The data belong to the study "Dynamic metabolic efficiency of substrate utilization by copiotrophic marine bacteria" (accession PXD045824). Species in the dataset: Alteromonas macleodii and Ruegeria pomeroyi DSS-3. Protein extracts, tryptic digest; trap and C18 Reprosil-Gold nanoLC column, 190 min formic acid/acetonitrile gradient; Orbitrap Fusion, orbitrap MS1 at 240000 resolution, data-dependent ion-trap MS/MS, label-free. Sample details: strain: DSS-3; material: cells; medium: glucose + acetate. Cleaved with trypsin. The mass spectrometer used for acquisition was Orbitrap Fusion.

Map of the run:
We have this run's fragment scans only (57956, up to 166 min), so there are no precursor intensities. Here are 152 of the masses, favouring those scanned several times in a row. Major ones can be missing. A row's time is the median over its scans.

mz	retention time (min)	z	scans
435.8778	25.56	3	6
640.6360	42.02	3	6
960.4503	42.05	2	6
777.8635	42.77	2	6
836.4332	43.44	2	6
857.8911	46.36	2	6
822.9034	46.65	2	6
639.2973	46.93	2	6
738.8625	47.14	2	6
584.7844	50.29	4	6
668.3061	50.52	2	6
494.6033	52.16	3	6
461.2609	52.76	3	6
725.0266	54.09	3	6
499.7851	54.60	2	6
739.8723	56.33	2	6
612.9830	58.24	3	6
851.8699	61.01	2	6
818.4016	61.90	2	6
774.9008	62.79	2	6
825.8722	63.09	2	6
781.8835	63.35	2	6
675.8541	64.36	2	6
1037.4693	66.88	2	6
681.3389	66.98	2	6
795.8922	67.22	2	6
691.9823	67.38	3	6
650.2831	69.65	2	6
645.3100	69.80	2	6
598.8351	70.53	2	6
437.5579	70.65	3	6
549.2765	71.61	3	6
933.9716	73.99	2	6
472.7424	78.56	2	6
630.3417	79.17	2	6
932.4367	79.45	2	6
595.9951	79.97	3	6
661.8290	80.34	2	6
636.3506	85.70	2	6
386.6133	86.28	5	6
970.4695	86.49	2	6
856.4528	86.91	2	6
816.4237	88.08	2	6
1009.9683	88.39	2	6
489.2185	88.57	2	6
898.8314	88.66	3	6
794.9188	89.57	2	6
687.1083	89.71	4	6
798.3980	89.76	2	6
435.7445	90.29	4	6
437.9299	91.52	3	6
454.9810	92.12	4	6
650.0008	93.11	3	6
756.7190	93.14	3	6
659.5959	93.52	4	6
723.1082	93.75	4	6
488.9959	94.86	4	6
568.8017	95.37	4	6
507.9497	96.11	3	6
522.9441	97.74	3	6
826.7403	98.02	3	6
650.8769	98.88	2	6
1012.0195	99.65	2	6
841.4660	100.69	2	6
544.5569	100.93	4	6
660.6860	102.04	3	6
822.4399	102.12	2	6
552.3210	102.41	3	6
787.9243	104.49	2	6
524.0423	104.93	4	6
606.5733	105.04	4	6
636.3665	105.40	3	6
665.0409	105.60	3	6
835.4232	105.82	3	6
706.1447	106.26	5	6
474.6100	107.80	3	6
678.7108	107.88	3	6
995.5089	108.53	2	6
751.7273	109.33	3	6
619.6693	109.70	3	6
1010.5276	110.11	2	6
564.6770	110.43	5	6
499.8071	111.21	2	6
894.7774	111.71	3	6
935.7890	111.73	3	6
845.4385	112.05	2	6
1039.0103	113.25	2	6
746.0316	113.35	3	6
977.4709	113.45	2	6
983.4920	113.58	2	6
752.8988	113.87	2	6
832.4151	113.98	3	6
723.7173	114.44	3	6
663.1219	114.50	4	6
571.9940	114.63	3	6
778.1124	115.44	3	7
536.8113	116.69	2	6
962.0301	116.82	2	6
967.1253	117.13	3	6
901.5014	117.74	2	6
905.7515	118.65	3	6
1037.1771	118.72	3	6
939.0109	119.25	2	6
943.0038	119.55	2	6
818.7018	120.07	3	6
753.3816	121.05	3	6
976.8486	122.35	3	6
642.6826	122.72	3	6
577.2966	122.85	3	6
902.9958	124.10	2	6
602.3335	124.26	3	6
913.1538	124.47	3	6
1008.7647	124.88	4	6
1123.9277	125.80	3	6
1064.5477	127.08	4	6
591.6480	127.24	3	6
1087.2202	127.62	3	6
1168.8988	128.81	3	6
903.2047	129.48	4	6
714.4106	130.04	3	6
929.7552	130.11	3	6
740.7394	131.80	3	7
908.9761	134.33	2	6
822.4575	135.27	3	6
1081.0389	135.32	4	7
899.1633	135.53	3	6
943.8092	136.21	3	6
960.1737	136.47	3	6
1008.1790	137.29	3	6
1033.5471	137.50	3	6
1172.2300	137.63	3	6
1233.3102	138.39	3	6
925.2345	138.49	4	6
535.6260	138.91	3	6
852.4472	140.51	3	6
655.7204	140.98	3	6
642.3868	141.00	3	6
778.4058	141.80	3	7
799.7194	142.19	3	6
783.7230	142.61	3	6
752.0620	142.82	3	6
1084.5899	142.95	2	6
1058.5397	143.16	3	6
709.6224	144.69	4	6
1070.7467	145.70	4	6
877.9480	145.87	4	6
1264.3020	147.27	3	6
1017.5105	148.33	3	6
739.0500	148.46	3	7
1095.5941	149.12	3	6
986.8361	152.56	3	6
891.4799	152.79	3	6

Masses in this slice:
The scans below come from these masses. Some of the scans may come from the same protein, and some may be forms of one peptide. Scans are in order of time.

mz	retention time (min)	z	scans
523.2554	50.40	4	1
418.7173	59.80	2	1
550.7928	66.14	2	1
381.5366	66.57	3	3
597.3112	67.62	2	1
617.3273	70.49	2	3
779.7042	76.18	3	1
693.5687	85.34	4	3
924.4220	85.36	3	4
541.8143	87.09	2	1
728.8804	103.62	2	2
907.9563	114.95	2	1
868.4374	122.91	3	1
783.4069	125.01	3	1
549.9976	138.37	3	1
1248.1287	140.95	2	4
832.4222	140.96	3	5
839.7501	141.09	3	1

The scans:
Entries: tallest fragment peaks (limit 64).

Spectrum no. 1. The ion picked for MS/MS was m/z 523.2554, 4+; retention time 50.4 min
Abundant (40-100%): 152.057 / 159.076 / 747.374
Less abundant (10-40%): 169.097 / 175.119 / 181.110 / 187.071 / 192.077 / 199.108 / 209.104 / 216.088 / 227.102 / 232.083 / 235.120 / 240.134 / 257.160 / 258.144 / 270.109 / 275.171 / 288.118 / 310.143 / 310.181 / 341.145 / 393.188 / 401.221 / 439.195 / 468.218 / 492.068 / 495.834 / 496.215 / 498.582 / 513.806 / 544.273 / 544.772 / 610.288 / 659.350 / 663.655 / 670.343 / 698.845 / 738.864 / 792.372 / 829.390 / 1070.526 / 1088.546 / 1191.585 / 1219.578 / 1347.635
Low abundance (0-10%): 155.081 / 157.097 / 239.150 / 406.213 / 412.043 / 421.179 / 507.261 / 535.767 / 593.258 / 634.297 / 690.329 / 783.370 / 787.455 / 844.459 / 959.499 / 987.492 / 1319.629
Best match: TGETAHPGYDRPTSITMQK (secure)
Annotated peaks:
mz,ion
275.171,y2
406.213,y3
507.261,y4
670.343,y11^2
698.845,y12^2
747.374,y13^2
498.582,y13^3
544.273,y14^3
663.655,y18^3
159.076,b2
288.118,b3
593.258,b11^2
792.372,b15^2
257.160,y2-H2O
258.144,y2-NH3
690.329,y12-NH3^2
738.864,y13-NH3^2
270.109,b3-H2O
783.370,b15-H2O^2
439.195,internal-ETAH

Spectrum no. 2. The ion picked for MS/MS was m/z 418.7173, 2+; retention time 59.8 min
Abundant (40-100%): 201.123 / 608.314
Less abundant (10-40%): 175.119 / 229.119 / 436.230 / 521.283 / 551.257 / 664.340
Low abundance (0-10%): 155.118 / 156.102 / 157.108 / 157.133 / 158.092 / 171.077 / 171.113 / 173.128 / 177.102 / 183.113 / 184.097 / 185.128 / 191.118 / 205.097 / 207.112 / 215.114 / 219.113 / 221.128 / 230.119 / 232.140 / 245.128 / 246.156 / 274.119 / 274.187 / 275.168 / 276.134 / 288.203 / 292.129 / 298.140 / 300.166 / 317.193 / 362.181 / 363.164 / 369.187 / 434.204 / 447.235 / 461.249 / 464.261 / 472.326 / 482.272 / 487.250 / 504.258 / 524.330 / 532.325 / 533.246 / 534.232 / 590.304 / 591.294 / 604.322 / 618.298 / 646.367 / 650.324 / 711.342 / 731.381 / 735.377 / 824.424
Best match: DLSGFAAR (secure)
Annotated peaks:
mz,ion
175.119,y1
246.156,y2
317.193,y3
464.261,y4
521.283,y5
608.314,y6
229.119,b2
157.108,y1-H2O
158.092,y1-NH3
300.166,y3-NH3
447.235,y4-NH3
504.258,y5-NH3
590.304,y6-H2O
591.294,y6-NH3
298.140,b3-H2O
201.123,a2
177.102,internal-GF-CO
191.118,internal-FA-CO
205.097,internal-GF
219.113,internal-FA
274.119,internal-SGF-H2O
276.134,internal-GFA
292.129,internal-SGF
363.164,internal-SGFA

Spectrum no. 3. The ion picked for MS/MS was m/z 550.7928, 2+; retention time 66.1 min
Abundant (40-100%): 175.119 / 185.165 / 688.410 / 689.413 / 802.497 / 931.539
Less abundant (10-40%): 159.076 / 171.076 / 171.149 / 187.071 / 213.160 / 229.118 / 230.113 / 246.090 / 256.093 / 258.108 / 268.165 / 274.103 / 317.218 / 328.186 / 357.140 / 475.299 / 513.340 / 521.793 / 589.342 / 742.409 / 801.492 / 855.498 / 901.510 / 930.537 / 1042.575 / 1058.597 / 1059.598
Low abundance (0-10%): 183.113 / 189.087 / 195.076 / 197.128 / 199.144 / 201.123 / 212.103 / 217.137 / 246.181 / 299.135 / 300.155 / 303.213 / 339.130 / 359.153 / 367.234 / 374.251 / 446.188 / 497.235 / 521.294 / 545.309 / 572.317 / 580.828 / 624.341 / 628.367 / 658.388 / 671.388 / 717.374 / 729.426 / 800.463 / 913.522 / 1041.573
Best match: GGMLNDPVAVK (probable)
Annotated peaks:
mz,ion
246.181,y2
317.218,y3
513.340,y5
628.367,y6
742.409,y7
855.498,y8
246.090,b3

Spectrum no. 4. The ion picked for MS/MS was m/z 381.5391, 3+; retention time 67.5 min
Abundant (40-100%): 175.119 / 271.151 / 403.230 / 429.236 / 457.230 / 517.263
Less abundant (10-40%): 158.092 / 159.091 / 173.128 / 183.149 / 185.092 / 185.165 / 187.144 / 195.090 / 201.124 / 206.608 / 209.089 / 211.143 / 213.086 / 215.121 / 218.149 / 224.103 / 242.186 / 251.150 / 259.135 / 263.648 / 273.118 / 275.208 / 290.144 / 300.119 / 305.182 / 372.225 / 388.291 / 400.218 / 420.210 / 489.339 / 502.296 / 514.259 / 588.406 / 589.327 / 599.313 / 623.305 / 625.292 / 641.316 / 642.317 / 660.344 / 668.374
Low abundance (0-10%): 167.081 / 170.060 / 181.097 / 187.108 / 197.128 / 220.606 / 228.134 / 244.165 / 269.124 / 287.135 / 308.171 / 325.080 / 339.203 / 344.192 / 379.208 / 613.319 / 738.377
Best match: RNWPSVLDR (secure)
Annotated peaks:
mz,ion
175.119,y1
290.144,y2
403.230,y3
502.296,y4
589.327,y5
271.151,b2
457.230,b3
641.316,b5
158.092,y1-NH3
273.118,y2-NH3
668.374,y6-H2O
220.606,b3-NH3^2
623.305,b5-H2O
429.236,a3
613.319,a5
167.081,internal-PS-H2O
185.092,internal-PS
187.108,internal-SV
159.091,imm. W

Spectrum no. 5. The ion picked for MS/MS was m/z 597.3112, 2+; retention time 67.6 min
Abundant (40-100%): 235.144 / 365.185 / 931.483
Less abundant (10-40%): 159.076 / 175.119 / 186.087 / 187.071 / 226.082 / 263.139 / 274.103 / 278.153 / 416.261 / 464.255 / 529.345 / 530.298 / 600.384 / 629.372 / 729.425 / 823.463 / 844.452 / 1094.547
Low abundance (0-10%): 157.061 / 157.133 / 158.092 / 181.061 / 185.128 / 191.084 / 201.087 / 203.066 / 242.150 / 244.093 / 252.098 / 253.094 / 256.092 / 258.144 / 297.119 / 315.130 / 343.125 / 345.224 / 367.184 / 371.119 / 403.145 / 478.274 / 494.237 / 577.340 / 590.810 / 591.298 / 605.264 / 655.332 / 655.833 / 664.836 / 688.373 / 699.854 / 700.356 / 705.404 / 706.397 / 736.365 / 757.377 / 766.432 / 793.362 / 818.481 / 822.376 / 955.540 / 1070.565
Best match: VYSDEALAAVR (secure)
Annotated peaks:
mz,ion
175.119,y1
345.224,y3
416.261,y4
529.345,y5
600.384,y6
729.425,y7
844.452,y8
931.483,y9
1094.547,y10
263.139,b2
158.092,y1-NH3
235.144,a2
157.133,internal-AL-CO
185.128,internal-AL
201.087,internal-EA
203.066,internal-SD
242.150,internal-AAV
403.145,internal-SDEA
Probable second peptide in the scan: SGENAEQDHLQLVSMK, charge 3, m/z 595.95; its peaks: b3 274.103, y2 278.153, y3 365.185, y4 464.255, y5 577.340, y7 818.481, y8 955.540, y9 1070.565

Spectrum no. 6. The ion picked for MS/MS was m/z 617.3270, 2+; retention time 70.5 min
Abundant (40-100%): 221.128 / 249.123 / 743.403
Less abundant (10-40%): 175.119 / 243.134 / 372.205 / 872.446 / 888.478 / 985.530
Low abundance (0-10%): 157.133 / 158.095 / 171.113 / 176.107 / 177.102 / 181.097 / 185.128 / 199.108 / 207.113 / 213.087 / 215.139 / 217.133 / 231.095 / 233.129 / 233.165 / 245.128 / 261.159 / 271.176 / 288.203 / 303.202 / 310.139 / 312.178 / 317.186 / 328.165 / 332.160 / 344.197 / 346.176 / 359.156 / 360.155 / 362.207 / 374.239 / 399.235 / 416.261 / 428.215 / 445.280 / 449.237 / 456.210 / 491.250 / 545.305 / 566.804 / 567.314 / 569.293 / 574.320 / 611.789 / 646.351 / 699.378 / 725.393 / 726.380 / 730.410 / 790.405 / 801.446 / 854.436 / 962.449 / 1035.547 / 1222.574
Best match: TPFSAGVEAAGVK (probable)
Annotated peaks:
mz,ion
303.202,y3
374.239,y4
445.280,y5
574.320,y6
730.410,y8
801.446,y9
888.478,y10
1035.547,y11
566.804,y12^2
199.108,b2
346.176,b3
181.097,b2-H2O
328.165,b3-H2O
171.113,a2
Probable second peptide in the scan: TFIEPTEQIR, charge 2, m/z 617.33; its peaks: y1 175.119, b2 249.123, y2 288.203, b3 362.207, y3 416.261, b4 491.250, y4 545.305, y5 646.351, y6 743.403, y7 872.446, y8 985.530

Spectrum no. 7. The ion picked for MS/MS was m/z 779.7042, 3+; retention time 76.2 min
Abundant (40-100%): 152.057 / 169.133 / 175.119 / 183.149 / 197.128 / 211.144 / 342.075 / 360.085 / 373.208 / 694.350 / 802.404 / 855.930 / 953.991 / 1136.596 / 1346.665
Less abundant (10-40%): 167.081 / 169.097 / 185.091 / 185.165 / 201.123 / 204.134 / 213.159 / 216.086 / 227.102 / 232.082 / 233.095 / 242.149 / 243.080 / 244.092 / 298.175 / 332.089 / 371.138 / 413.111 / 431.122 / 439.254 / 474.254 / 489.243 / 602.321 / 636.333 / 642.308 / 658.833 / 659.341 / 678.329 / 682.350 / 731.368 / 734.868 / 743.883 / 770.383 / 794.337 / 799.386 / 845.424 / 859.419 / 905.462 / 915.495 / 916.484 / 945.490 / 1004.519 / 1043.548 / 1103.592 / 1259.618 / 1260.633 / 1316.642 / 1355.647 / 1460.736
Best match: unidentified

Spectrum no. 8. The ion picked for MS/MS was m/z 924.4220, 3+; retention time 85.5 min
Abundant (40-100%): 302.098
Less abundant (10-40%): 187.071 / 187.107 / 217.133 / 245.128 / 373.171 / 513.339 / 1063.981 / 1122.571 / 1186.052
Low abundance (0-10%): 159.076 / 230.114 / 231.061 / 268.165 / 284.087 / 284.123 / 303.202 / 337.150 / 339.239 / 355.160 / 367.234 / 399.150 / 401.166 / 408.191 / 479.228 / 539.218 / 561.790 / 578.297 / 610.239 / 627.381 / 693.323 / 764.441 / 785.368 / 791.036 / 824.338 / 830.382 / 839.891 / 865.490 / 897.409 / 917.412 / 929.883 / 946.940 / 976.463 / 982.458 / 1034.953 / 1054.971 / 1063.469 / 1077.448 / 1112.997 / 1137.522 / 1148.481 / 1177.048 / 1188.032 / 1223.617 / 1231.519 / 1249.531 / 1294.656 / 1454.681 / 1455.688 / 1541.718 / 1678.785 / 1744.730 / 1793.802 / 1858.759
Best match: ADDVPFYAVDHSC[+57.0215]ATPC[+57.0215]THNPLGVK (secure)
Annotated peaks:
mz,ion
303.202,y3
513.339,y5
627.381,y6
764.441,y7
865.490,y8
1122.571,y10
561.790,y10^2
1223.617,y11
1294.656,y12
1454.681,y13
1541.718,y14
1678.785,y15
839.891,y15^2
1793.802,y16
897.409,y16^2
946.940,y17^2
982.458,y18^2
1063.981,y19^2
1137.522,y20^2
1186.052,y21^2
187.071,b2
302.098,b3
401.166,b4
1177.048,y21-H2O^2
284.087,b3-H2O
159.076,a2
373.171,a4
217.133,internal-PF-CO
231.061,internal-DD
245.128,internal-PF
268.165,internal-PLG
367.234,internal-PLGV
408.191,internal-PFY
479.228,internal-PFYA
578.297,internal-PFYAV
610.239,internal-PC[+57.0215]THN
693.323,internal-PFYAVD
1455.688,y13 13C

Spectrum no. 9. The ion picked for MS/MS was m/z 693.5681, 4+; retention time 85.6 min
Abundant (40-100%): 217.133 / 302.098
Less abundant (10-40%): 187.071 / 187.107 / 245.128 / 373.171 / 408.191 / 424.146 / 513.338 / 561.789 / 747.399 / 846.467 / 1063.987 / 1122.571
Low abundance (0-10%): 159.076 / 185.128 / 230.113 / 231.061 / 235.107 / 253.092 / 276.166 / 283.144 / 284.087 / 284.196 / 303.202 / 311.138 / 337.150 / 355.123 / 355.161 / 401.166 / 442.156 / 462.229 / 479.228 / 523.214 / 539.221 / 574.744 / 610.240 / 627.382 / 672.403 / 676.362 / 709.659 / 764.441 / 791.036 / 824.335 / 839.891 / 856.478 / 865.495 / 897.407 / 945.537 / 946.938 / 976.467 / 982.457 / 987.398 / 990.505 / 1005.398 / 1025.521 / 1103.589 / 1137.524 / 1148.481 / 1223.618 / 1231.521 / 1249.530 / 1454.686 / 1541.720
Same neutral mass as scan 8, at another charge and at about the same time. Recurring here: scan 8's y13, y14, y15^2, y16^2, y17^2, y18^2, y19^2 and y20^2.
Best match: ADDVPFYAVDHSC[+57.0215]ATPC[+57.0215]THNPLGVK (secure)
Annotated peaks:
mz,ion
303.202,y3
513.338,y5
627.382,y6
764.441,y7
865.495,y8
1025.521,y9
1122.571,y10
561.789,y10^2
1223.618,y11
1454.686,y13
1541.720,y14
839.891,y15^2
897.407,y16^2
946.938,y17^2
982.457,y18^2
1063.987,y19^2
709.659,y19^3
1137.524,y20^2
791.036,y21^3
187.071,b2
302.098,b3
401.166,b4
284.087,b3-H2O
159.076,a2
373.171,a4
217.133,internal-PF-CO
231.061,internal-DD
235.107,internal-YA
245.128,internal-PF
253.092,internal-DH
283.144,internal-FY-CO
311.138,internal-FY
408.191,internal-PFY
479.228,internal-PFYA
610.240,internal-PC[+57.0215]THN

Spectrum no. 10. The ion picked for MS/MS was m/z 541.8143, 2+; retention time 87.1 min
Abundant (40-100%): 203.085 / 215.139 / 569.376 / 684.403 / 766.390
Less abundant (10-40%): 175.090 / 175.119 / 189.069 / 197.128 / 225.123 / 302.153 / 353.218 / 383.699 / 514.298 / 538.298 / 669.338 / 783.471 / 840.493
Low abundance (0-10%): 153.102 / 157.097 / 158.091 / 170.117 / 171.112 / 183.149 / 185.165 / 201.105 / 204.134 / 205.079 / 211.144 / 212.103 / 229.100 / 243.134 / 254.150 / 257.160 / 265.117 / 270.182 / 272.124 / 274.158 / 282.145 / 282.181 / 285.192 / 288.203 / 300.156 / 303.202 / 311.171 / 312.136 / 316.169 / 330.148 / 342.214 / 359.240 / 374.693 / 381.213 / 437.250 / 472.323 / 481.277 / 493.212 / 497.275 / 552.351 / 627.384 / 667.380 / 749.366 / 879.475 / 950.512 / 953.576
Best match: ELGVDPIALR (secure)
Annotated peaks:
mz,ion
175.119,y1
288.203,y2
359.240,y3
472.323,y4
569.376,y5
285.192,y5^2
684.403,y6
783.471,y7
840.493,y8
953.576,y9
243.134,b2
300.156,b3
158.091,y1-NH3
342.214,y3-NH3
552.351,y5-NH3
667.380,y6-NH3
225.123,b2-H2O
282.145,b3-H2O
381.213,b4-H2O
215.139,a2
157.097,internal-GV
171.112,internal-LG
183.149,internal-PI-CO
211.144,internal-PI
270.182,internal-LGV
272.124,internal-GVD
282.181,internal-PIA
Probable second peptide in the scan: MALPMTYVR, charge 2, m/z 541.28; its peaks: b2 203.085, b3 316.169, y3 437.250, y4 538.298, y5 669.338, y6 766.390, y7 879.475, y8 950.512

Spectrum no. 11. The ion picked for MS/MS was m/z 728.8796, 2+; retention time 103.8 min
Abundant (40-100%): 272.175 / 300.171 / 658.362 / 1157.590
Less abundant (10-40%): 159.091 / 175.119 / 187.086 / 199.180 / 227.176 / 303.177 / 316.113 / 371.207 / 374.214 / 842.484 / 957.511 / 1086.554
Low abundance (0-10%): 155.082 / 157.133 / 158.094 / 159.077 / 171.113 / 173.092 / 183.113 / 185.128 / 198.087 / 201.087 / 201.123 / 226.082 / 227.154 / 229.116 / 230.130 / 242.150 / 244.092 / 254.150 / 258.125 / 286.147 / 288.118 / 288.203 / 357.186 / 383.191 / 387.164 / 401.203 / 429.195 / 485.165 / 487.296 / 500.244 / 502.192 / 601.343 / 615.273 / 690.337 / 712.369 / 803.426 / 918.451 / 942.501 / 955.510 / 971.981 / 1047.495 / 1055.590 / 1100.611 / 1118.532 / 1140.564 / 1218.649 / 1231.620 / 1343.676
Best match: LWAEDIAGNIAGAR (secure)
Annotated peaks:
mz,ion
175.119,y1
303.177,y3
374.214,y4
487.296,y5
601.343,y6
658.362,y7
842.484,y9
957.511,y10
1086.554,y11
1157.590,y12
1343.676,y13
300.171,b2
371.207,b3
615.273,b5
158.094,y1-NH3
357.186,y4-NH3
712.369,y8-NH3
1140.564,y12-NH3
272.175,a2
157.133,internal-IA-CO
173.092,internal-AE-CO
185.128,internal-IA
201.087,internal-AE
201.123,internal-DI-CO
229.116,internal-DI
230.130,internal-WA-CO
242.150,internal-IAG
258.125,internal-WA
316.113,internal-AED
387.164,internal-WAE
429.195,internal-AEDI
502.192,internal-WAED
159.091,imm. W

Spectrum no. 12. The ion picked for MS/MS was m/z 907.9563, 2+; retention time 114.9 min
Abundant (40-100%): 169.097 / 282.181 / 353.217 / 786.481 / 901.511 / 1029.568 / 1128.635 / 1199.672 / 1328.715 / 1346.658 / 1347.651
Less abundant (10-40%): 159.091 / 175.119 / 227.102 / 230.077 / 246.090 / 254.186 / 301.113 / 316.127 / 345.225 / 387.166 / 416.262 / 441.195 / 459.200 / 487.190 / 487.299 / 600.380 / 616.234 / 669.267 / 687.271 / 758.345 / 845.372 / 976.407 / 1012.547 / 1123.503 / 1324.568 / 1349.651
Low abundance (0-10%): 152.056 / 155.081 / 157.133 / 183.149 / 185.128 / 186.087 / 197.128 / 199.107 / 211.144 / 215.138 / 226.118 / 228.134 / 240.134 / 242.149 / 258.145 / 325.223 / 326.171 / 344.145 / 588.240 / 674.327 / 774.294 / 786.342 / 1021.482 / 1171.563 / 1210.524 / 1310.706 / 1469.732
Best match: AGGDWEAVQDSVLAAGLR (secure)
Annotated peaks:
mz,ion
175.119,y1
345.225,y3
416.262,y4
487.299,y5
600.380,y6
786.481,y8
901.511,y9
1029.568,y10
1128.635,y11
1199.672,y12
1328.715,y13
186.087,b3
301.113,b4
487.190,b5
616.234,b6
687.271,b7
786.342,b8
1012.547,y10-NH3
1310.706,y13-H2O
669.267,b7-H2O
459.200,a5
588.240,a6
758.345,a8
157.133,internal-LA-CO
185.128,internal-LA
228.134,internal-VQ
230.077,internal-GGD
242.149,internal-AGL
316.127,internal-WE
387.166,internal-WEA
159.091,imm. W

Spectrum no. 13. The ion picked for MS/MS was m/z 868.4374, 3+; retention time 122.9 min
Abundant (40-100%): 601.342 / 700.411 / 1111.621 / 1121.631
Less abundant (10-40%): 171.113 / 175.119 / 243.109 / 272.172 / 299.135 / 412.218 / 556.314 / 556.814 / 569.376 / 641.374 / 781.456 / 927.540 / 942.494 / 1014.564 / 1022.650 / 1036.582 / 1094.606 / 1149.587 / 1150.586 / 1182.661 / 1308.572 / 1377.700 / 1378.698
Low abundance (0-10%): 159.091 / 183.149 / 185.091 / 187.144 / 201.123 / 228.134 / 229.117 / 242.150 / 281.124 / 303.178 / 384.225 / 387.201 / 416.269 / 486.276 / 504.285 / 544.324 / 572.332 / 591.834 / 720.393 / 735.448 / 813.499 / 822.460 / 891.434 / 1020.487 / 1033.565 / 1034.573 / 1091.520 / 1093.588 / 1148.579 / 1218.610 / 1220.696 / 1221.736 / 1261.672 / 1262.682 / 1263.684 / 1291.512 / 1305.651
Best match: GLGINC[+57.0215]YIEAC[+57.0215]GIAPSNLVGQLGAR (secure)
Annotated peaks:
mz,ion
175.119,y1
303.178,y3
544.324,y5
601.342,y6
700.411,y7
813.499,y8
927.540,y9
1014.564,y10
1111.621,y11
556.314,y11^2
1182.661,y12
591.834,y12^2
171.113,b2
228.134,b3
891.434,b8
1020.487,b9
1091.520,b10
1308.572,b12
1094.606,y11-NH3
185.091,internal-PS
242.150,internal-QL
281.124,internal-PSN-H2O
299.135,internal-PSN
384.225,internal-NLVG
412.218,internal-PSNL
556.814,y11^2 13C

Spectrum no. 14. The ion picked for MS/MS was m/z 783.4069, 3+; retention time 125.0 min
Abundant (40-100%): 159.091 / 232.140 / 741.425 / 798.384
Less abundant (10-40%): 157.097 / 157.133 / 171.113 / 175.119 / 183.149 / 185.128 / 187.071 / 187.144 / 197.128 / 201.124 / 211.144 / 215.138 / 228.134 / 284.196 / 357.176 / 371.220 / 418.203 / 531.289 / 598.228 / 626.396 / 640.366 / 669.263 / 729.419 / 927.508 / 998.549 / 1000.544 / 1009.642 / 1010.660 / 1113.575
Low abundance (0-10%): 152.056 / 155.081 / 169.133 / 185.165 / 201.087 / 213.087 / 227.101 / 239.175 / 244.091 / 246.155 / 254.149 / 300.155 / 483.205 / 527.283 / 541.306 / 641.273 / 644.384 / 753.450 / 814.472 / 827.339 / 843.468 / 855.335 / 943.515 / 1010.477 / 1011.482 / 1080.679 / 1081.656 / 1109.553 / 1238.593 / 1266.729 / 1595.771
Best match: ALVIGGEIPPC[+57.0215]QDAWPLLADGR (secure)
Annotated peaks:
mz,ion
175.119,y1
232.140,y2
418.203,y4
531.289,y5
741.425,y7
371.220,y7^2
927.508,y8
998.549,y9
1113.575,y10
1595.771,y14
798.384,y14^2
185.128,b2
284.196,b3
640.366,b7
753.450,b8
157.133,a2
171.113,internal-IG
183.149,internal-IP-CO
187.071,internal-GE
211.144,internal-IP
228.134,internal-IGG
244.091,internal-QD
300.155,internal-GEI
357.176,internal-IGGE
483.205,internal-PPC[+57.0215]Q
598.228,internal-PPC[+57.0215]QD
669.263,internal-PPC[+57.0215]QDA
159.091,imm. W

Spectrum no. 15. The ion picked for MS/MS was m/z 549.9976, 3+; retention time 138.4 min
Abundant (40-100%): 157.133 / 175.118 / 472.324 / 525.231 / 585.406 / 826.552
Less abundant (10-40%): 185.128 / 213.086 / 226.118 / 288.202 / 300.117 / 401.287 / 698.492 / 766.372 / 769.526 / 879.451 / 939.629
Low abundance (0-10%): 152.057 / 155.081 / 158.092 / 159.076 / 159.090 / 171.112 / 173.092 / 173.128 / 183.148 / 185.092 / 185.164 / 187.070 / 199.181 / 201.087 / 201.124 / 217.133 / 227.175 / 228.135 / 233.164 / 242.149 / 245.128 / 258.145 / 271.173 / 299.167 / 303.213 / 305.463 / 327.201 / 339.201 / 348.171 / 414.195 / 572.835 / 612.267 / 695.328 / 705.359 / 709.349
Best match: IAPDSPQIGAILALIR (secure)
Annotated peaks:
mz,ion
175.118,y1
288.202,y2
401.287,y3
472.324,y4
585.406,y5
698.492,y6
769.526,y7
826.552,y8
939.629,y9
185.128,b2
709.349,b7
879.451,b9
158.092,y1-NH3
271.173,y2-NH3
157.133,a2
171.112,internal-IG
185.092,internal-SP
199.181,internal-IL-CO
213.086,internal-PD
226.118,internal-PQ
227.175,internal-IL
242.149,internal-QI
300.117,internal-PDS
339.201,internal-PQI
525.231,internal-PDSPQ

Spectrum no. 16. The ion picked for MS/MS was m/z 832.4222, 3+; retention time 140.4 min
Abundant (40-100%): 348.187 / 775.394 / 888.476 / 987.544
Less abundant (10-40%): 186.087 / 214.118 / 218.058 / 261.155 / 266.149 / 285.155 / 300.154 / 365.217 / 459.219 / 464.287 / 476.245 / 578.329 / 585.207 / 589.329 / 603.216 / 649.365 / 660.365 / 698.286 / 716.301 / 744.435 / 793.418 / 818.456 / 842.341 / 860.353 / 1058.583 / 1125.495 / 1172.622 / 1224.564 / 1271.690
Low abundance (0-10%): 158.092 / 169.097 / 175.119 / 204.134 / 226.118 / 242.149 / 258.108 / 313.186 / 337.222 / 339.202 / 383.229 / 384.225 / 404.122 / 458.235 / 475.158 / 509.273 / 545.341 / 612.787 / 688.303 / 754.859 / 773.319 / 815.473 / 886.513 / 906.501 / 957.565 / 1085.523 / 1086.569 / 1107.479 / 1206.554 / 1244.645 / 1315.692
Best match: GC[+57.0215]GEAGAIGSPPAVVNAVIDALQSGGK (secure)
Annotated peaks:
mz,ion
204.134,y2
261.155,y3
348.187,y4
476.245,y5
589.329,y6
660.365,y7
775.394,y8
888.476,y9
987.544,y10
1058.583,y11
1172.622,y12
1271.690,y13
818.456,y17^2
218.058,b2
404.122,b4
475.158,b5
603.216,b7
716.301,b8
773.319,b9
860.353,b10
1125.495,b13
1224.564,b14
458.235,y5-H2O
459.219,y5-NH3
585.207,b7-H2O
698.286,b8-H2O
842.341,b10-H2O
1107.479,b13-H2O
1206.554,b14-H2O
688.303,a8
158.092,internal-NA-CO
169.097,internal-PA
186.087,internal-NA
214.118,internal-VN
242.149,internal-LQ
258.108,internal-GEA
266.149,internal-PPA
285.155,internal-VNA
300.154,internal-IDA
313.186,internal-VVN
365.217,internal-PPAV
384.225,internal-AVVN
464.287,internal-PPAVV
578.329,internal-PPAVVN

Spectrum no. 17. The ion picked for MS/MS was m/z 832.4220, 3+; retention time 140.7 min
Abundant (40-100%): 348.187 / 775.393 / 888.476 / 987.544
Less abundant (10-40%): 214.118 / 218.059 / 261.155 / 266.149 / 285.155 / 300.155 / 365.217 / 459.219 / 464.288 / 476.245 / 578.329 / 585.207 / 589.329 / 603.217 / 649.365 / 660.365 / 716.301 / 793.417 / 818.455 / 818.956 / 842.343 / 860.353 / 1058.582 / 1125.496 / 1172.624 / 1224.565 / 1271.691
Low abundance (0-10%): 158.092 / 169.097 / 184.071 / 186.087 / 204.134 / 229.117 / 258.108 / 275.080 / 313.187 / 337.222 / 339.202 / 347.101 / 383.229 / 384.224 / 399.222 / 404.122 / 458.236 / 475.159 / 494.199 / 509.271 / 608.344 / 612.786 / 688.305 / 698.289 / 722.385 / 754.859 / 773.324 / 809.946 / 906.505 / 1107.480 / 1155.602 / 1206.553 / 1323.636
Same precursor as scan 16 and at about the same time. Shared peaks include that scan's y7, y8, y9, y10, y11, y12, y13 and y17^2.
Best match: GC[+57.0215]GEAGAIGSPPAVVNAVIDALQSGGK (secure)
Annotated peaks:
mz,ion
204.134,y2
261.155,y3
348.187,y4
476.245,y5
589.329,y6
660.365,y7
775.393,y8
888.476,y9
987.544,y10
1058.582,y11
1172.624,y12
1271.691,y13
818.455,y17^2
218.059,b2
275.080,b3
404.122,b4
475.159,b5
603.217,b7
716.301,b8
773.324,b9
860.353,b10
1125.496,b13
1224.565,b14
1323.636,b15
458.236,y5-H2O
459.219,y5-NH3
1155.602,y12-NH3
809.946,y17-NH3^2
585.207,b7-H2O
698.289,b8-H2O
842.343,b10-H2O
1107.480,b13-H2O
1206.553,b14-H2O
688.305,a8
158.092,internal-NA-CO
169.097,internal-PA
186.087,internal-NA
214.118,internal-VN
229.117,internal-ID
258.108,internal-GEA
266.149,internal-PPA
285.155,internal-VNA
300.155,internal-IDA
313.187,internal-VVN
347.101,internal-C[+57.0215]GE
365.217,internal-PPAV
384.224,internal-AVVN
399.222,internal-AVID
464.288,internal-PPAVV
578.329,internal-PPAVVN
818.956,y17^2 13C

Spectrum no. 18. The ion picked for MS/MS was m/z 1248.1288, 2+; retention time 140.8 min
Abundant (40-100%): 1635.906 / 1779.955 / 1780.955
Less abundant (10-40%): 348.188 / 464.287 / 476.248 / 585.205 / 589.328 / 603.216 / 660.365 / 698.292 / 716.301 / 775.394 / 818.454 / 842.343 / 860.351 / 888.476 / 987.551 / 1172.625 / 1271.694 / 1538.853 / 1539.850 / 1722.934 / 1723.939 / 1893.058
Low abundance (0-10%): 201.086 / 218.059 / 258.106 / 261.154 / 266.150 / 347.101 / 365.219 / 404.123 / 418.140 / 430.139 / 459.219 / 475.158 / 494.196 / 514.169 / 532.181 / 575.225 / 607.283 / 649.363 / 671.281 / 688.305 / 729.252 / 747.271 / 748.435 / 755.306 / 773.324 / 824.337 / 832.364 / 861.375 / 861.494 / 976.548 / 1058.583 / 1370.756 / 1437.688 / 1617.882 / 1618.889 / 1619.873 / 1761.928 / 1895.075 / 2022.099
Same neutral mass as scan 17, in a different charge state and at about the same time. Recurring here: scan 17's y7, y8, y9, y10, y11, y12, y13 and y17^2.
Best match: GC[+57.0215]GEAGAIGSPPAVVNAVIDALQSGGK (secure)
Annotated peaks:
mz,ion
261.154,y3
348.188,y4
476.248,y5
589.328,y6
660.365,y7
775.394,y8
888.476,y9
987.551,y10
1058.583,y11
1172.625,y12
1271.694,y13
1370.756,y14
1538.853,y16
1635.906,y17
818.454,y17^2
1722.934,y18
1779.955,y19
1893.058,y20
218.059,b2
404.123,b4
475.158,b5
532.181,b6
603.216,b7
716.301,b8
773.324,b9
860.351,b10
1437.688,b16
459.219,y5-NH3
1617.882,y17-H2O
1618.889,y17-NH3
514.169,b6-H2O
585.205,b7-H2O
698.292,b8-H2O
755.306,b9-H2O
842.343,b10-H2O
575.225,a7
688.305,a8
832.364,a10
201.086,internal-EA
258.106,internal-GEA
266.150,internal-PPA
347.101,internal-C[+57.0215]GE
365.219,internal-PPAV
418.140,internal-C[+57.0215]GEA
464.287,internal-PPAVV
1539.850,y16 13C
1723.939,y18 13C
1780.955,y19 13C

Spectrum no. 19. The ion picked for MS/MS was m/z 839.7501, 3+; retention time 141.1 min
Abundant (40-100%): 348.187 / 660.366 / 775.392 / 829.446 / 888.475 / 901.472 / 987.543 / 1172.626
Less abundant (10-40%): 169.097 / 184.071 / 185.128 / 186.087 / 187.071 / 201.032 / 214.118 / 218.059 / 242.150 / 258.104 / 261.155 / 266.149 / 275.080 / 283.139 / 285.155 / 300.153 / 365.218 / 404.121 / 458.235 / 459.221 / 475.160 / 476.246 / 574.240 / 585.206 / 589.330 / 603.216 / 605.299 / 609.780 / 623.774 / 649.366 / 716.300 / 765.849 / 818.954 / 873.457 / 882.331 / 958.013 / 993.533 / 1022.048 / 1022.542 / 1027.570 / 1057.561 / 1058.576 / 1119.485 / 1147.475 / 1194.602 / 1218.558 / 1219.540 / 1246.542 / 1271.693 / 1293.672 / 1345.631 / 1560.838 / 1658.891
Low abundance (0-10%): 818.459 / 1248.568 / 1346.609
Best match: no confident match

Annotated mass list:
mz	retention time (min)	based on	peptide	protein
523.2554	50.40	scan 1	TGETAHPGYDRPTSITMQK	Acetyltransferase, GNAT family (Q5LML2)
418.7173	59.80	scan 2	DLSGFAAR	coxL-1
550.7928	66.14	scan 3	GGMLNDPVAVK	dmdA
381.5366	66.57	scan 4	RNWPSVLDR	Twin-arginine translocation pathway signal sequence domain protein, putative (Q5LUA3)
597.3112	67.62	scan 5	VYSDEALAAVR	Formate dehydrogenase, beta subunit (Q5LV69)
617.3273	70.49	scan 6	TPFSAGVEAAGVK	dmdA
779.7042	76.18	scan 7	unassigned	-
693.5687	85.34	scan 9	ADDVPFYAVDHSC[+57.0215]ATPC[+57.0215]THNPLGVK	coxL-1
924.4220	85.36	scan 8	ADDVPFYAVDHSC[+57.0215]ATPC[+57.0215]THNPLGVK	coxL-1
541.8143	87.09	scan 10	ELGVDPIALR	coxL-1
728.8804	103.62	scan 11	LWAEDIAGNIAGAR	Twin-arginine translocation pathway signal sequence domain protein, putative (Q5LUA3)
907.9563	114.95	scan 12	AGGDWEAVQDSVLAAGLR	Formate dehydrogenase, beta subunit (Q5LV69)
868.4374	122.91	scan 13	GLGINC[+57.0215]YIEAC[+57.0215]GIAPSNLVGQLGAR	coxL-1
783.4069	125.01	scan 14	ALVIGGEIPPC[+57.0215]QDAWPLLADGR	dmdA
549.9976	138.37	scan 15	IAPDSPQIGAILALIR	Acetyltransferase, GNAT family (Q5LML2)
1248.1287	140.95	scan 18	GC[+57.0215]GEAGAIGSPPAVVNAVIDALQSGGK	coxL-1
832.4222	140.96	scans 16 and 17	GC[+57.0215]GEAGAIGSPPAVVNAVIDALQSGGK	coxL-1
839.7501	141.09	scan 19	unassigned	-

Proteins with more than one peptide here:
- Scans 1 and 15: 2 peptides of Acetyltransferase, GNAT family (SPO3551, Q5LML2). These scans cover residues 9-24 and 136-154 of its 157 residues.
- Scans 2, 8, 9, 10, 13, 16, 17 and 18: 5 peptides of Carbon monoxide dehydrogenase, large subunit (coxL-1, Q5LT95). These scans cover residues 393-402, 437-444, 456-480 and 717-768 of its 788 residues.
- Scans 3, 6 and 14: 3 peptides of Dimethylsulfoniopropionate demethylase DmdA (dmdA, Q5LS57). These scans cover residues 13-25, 101-111 and 290-311 of its 364 residues.
- Scans 4 and 11: 2 peptides of Twin-arginine translocation pathway signal sequence domain protein, putative (SPO1152, Q5LUA3). These scans cover residues 130-152 of its 152 residues.
- Scans 5 and 12: 2 peptides of Formate dehydrogenase, beta subunit (SPO0833, Q5LV69). These scans cover residues 31-41 and 209-226 of its 567 residues.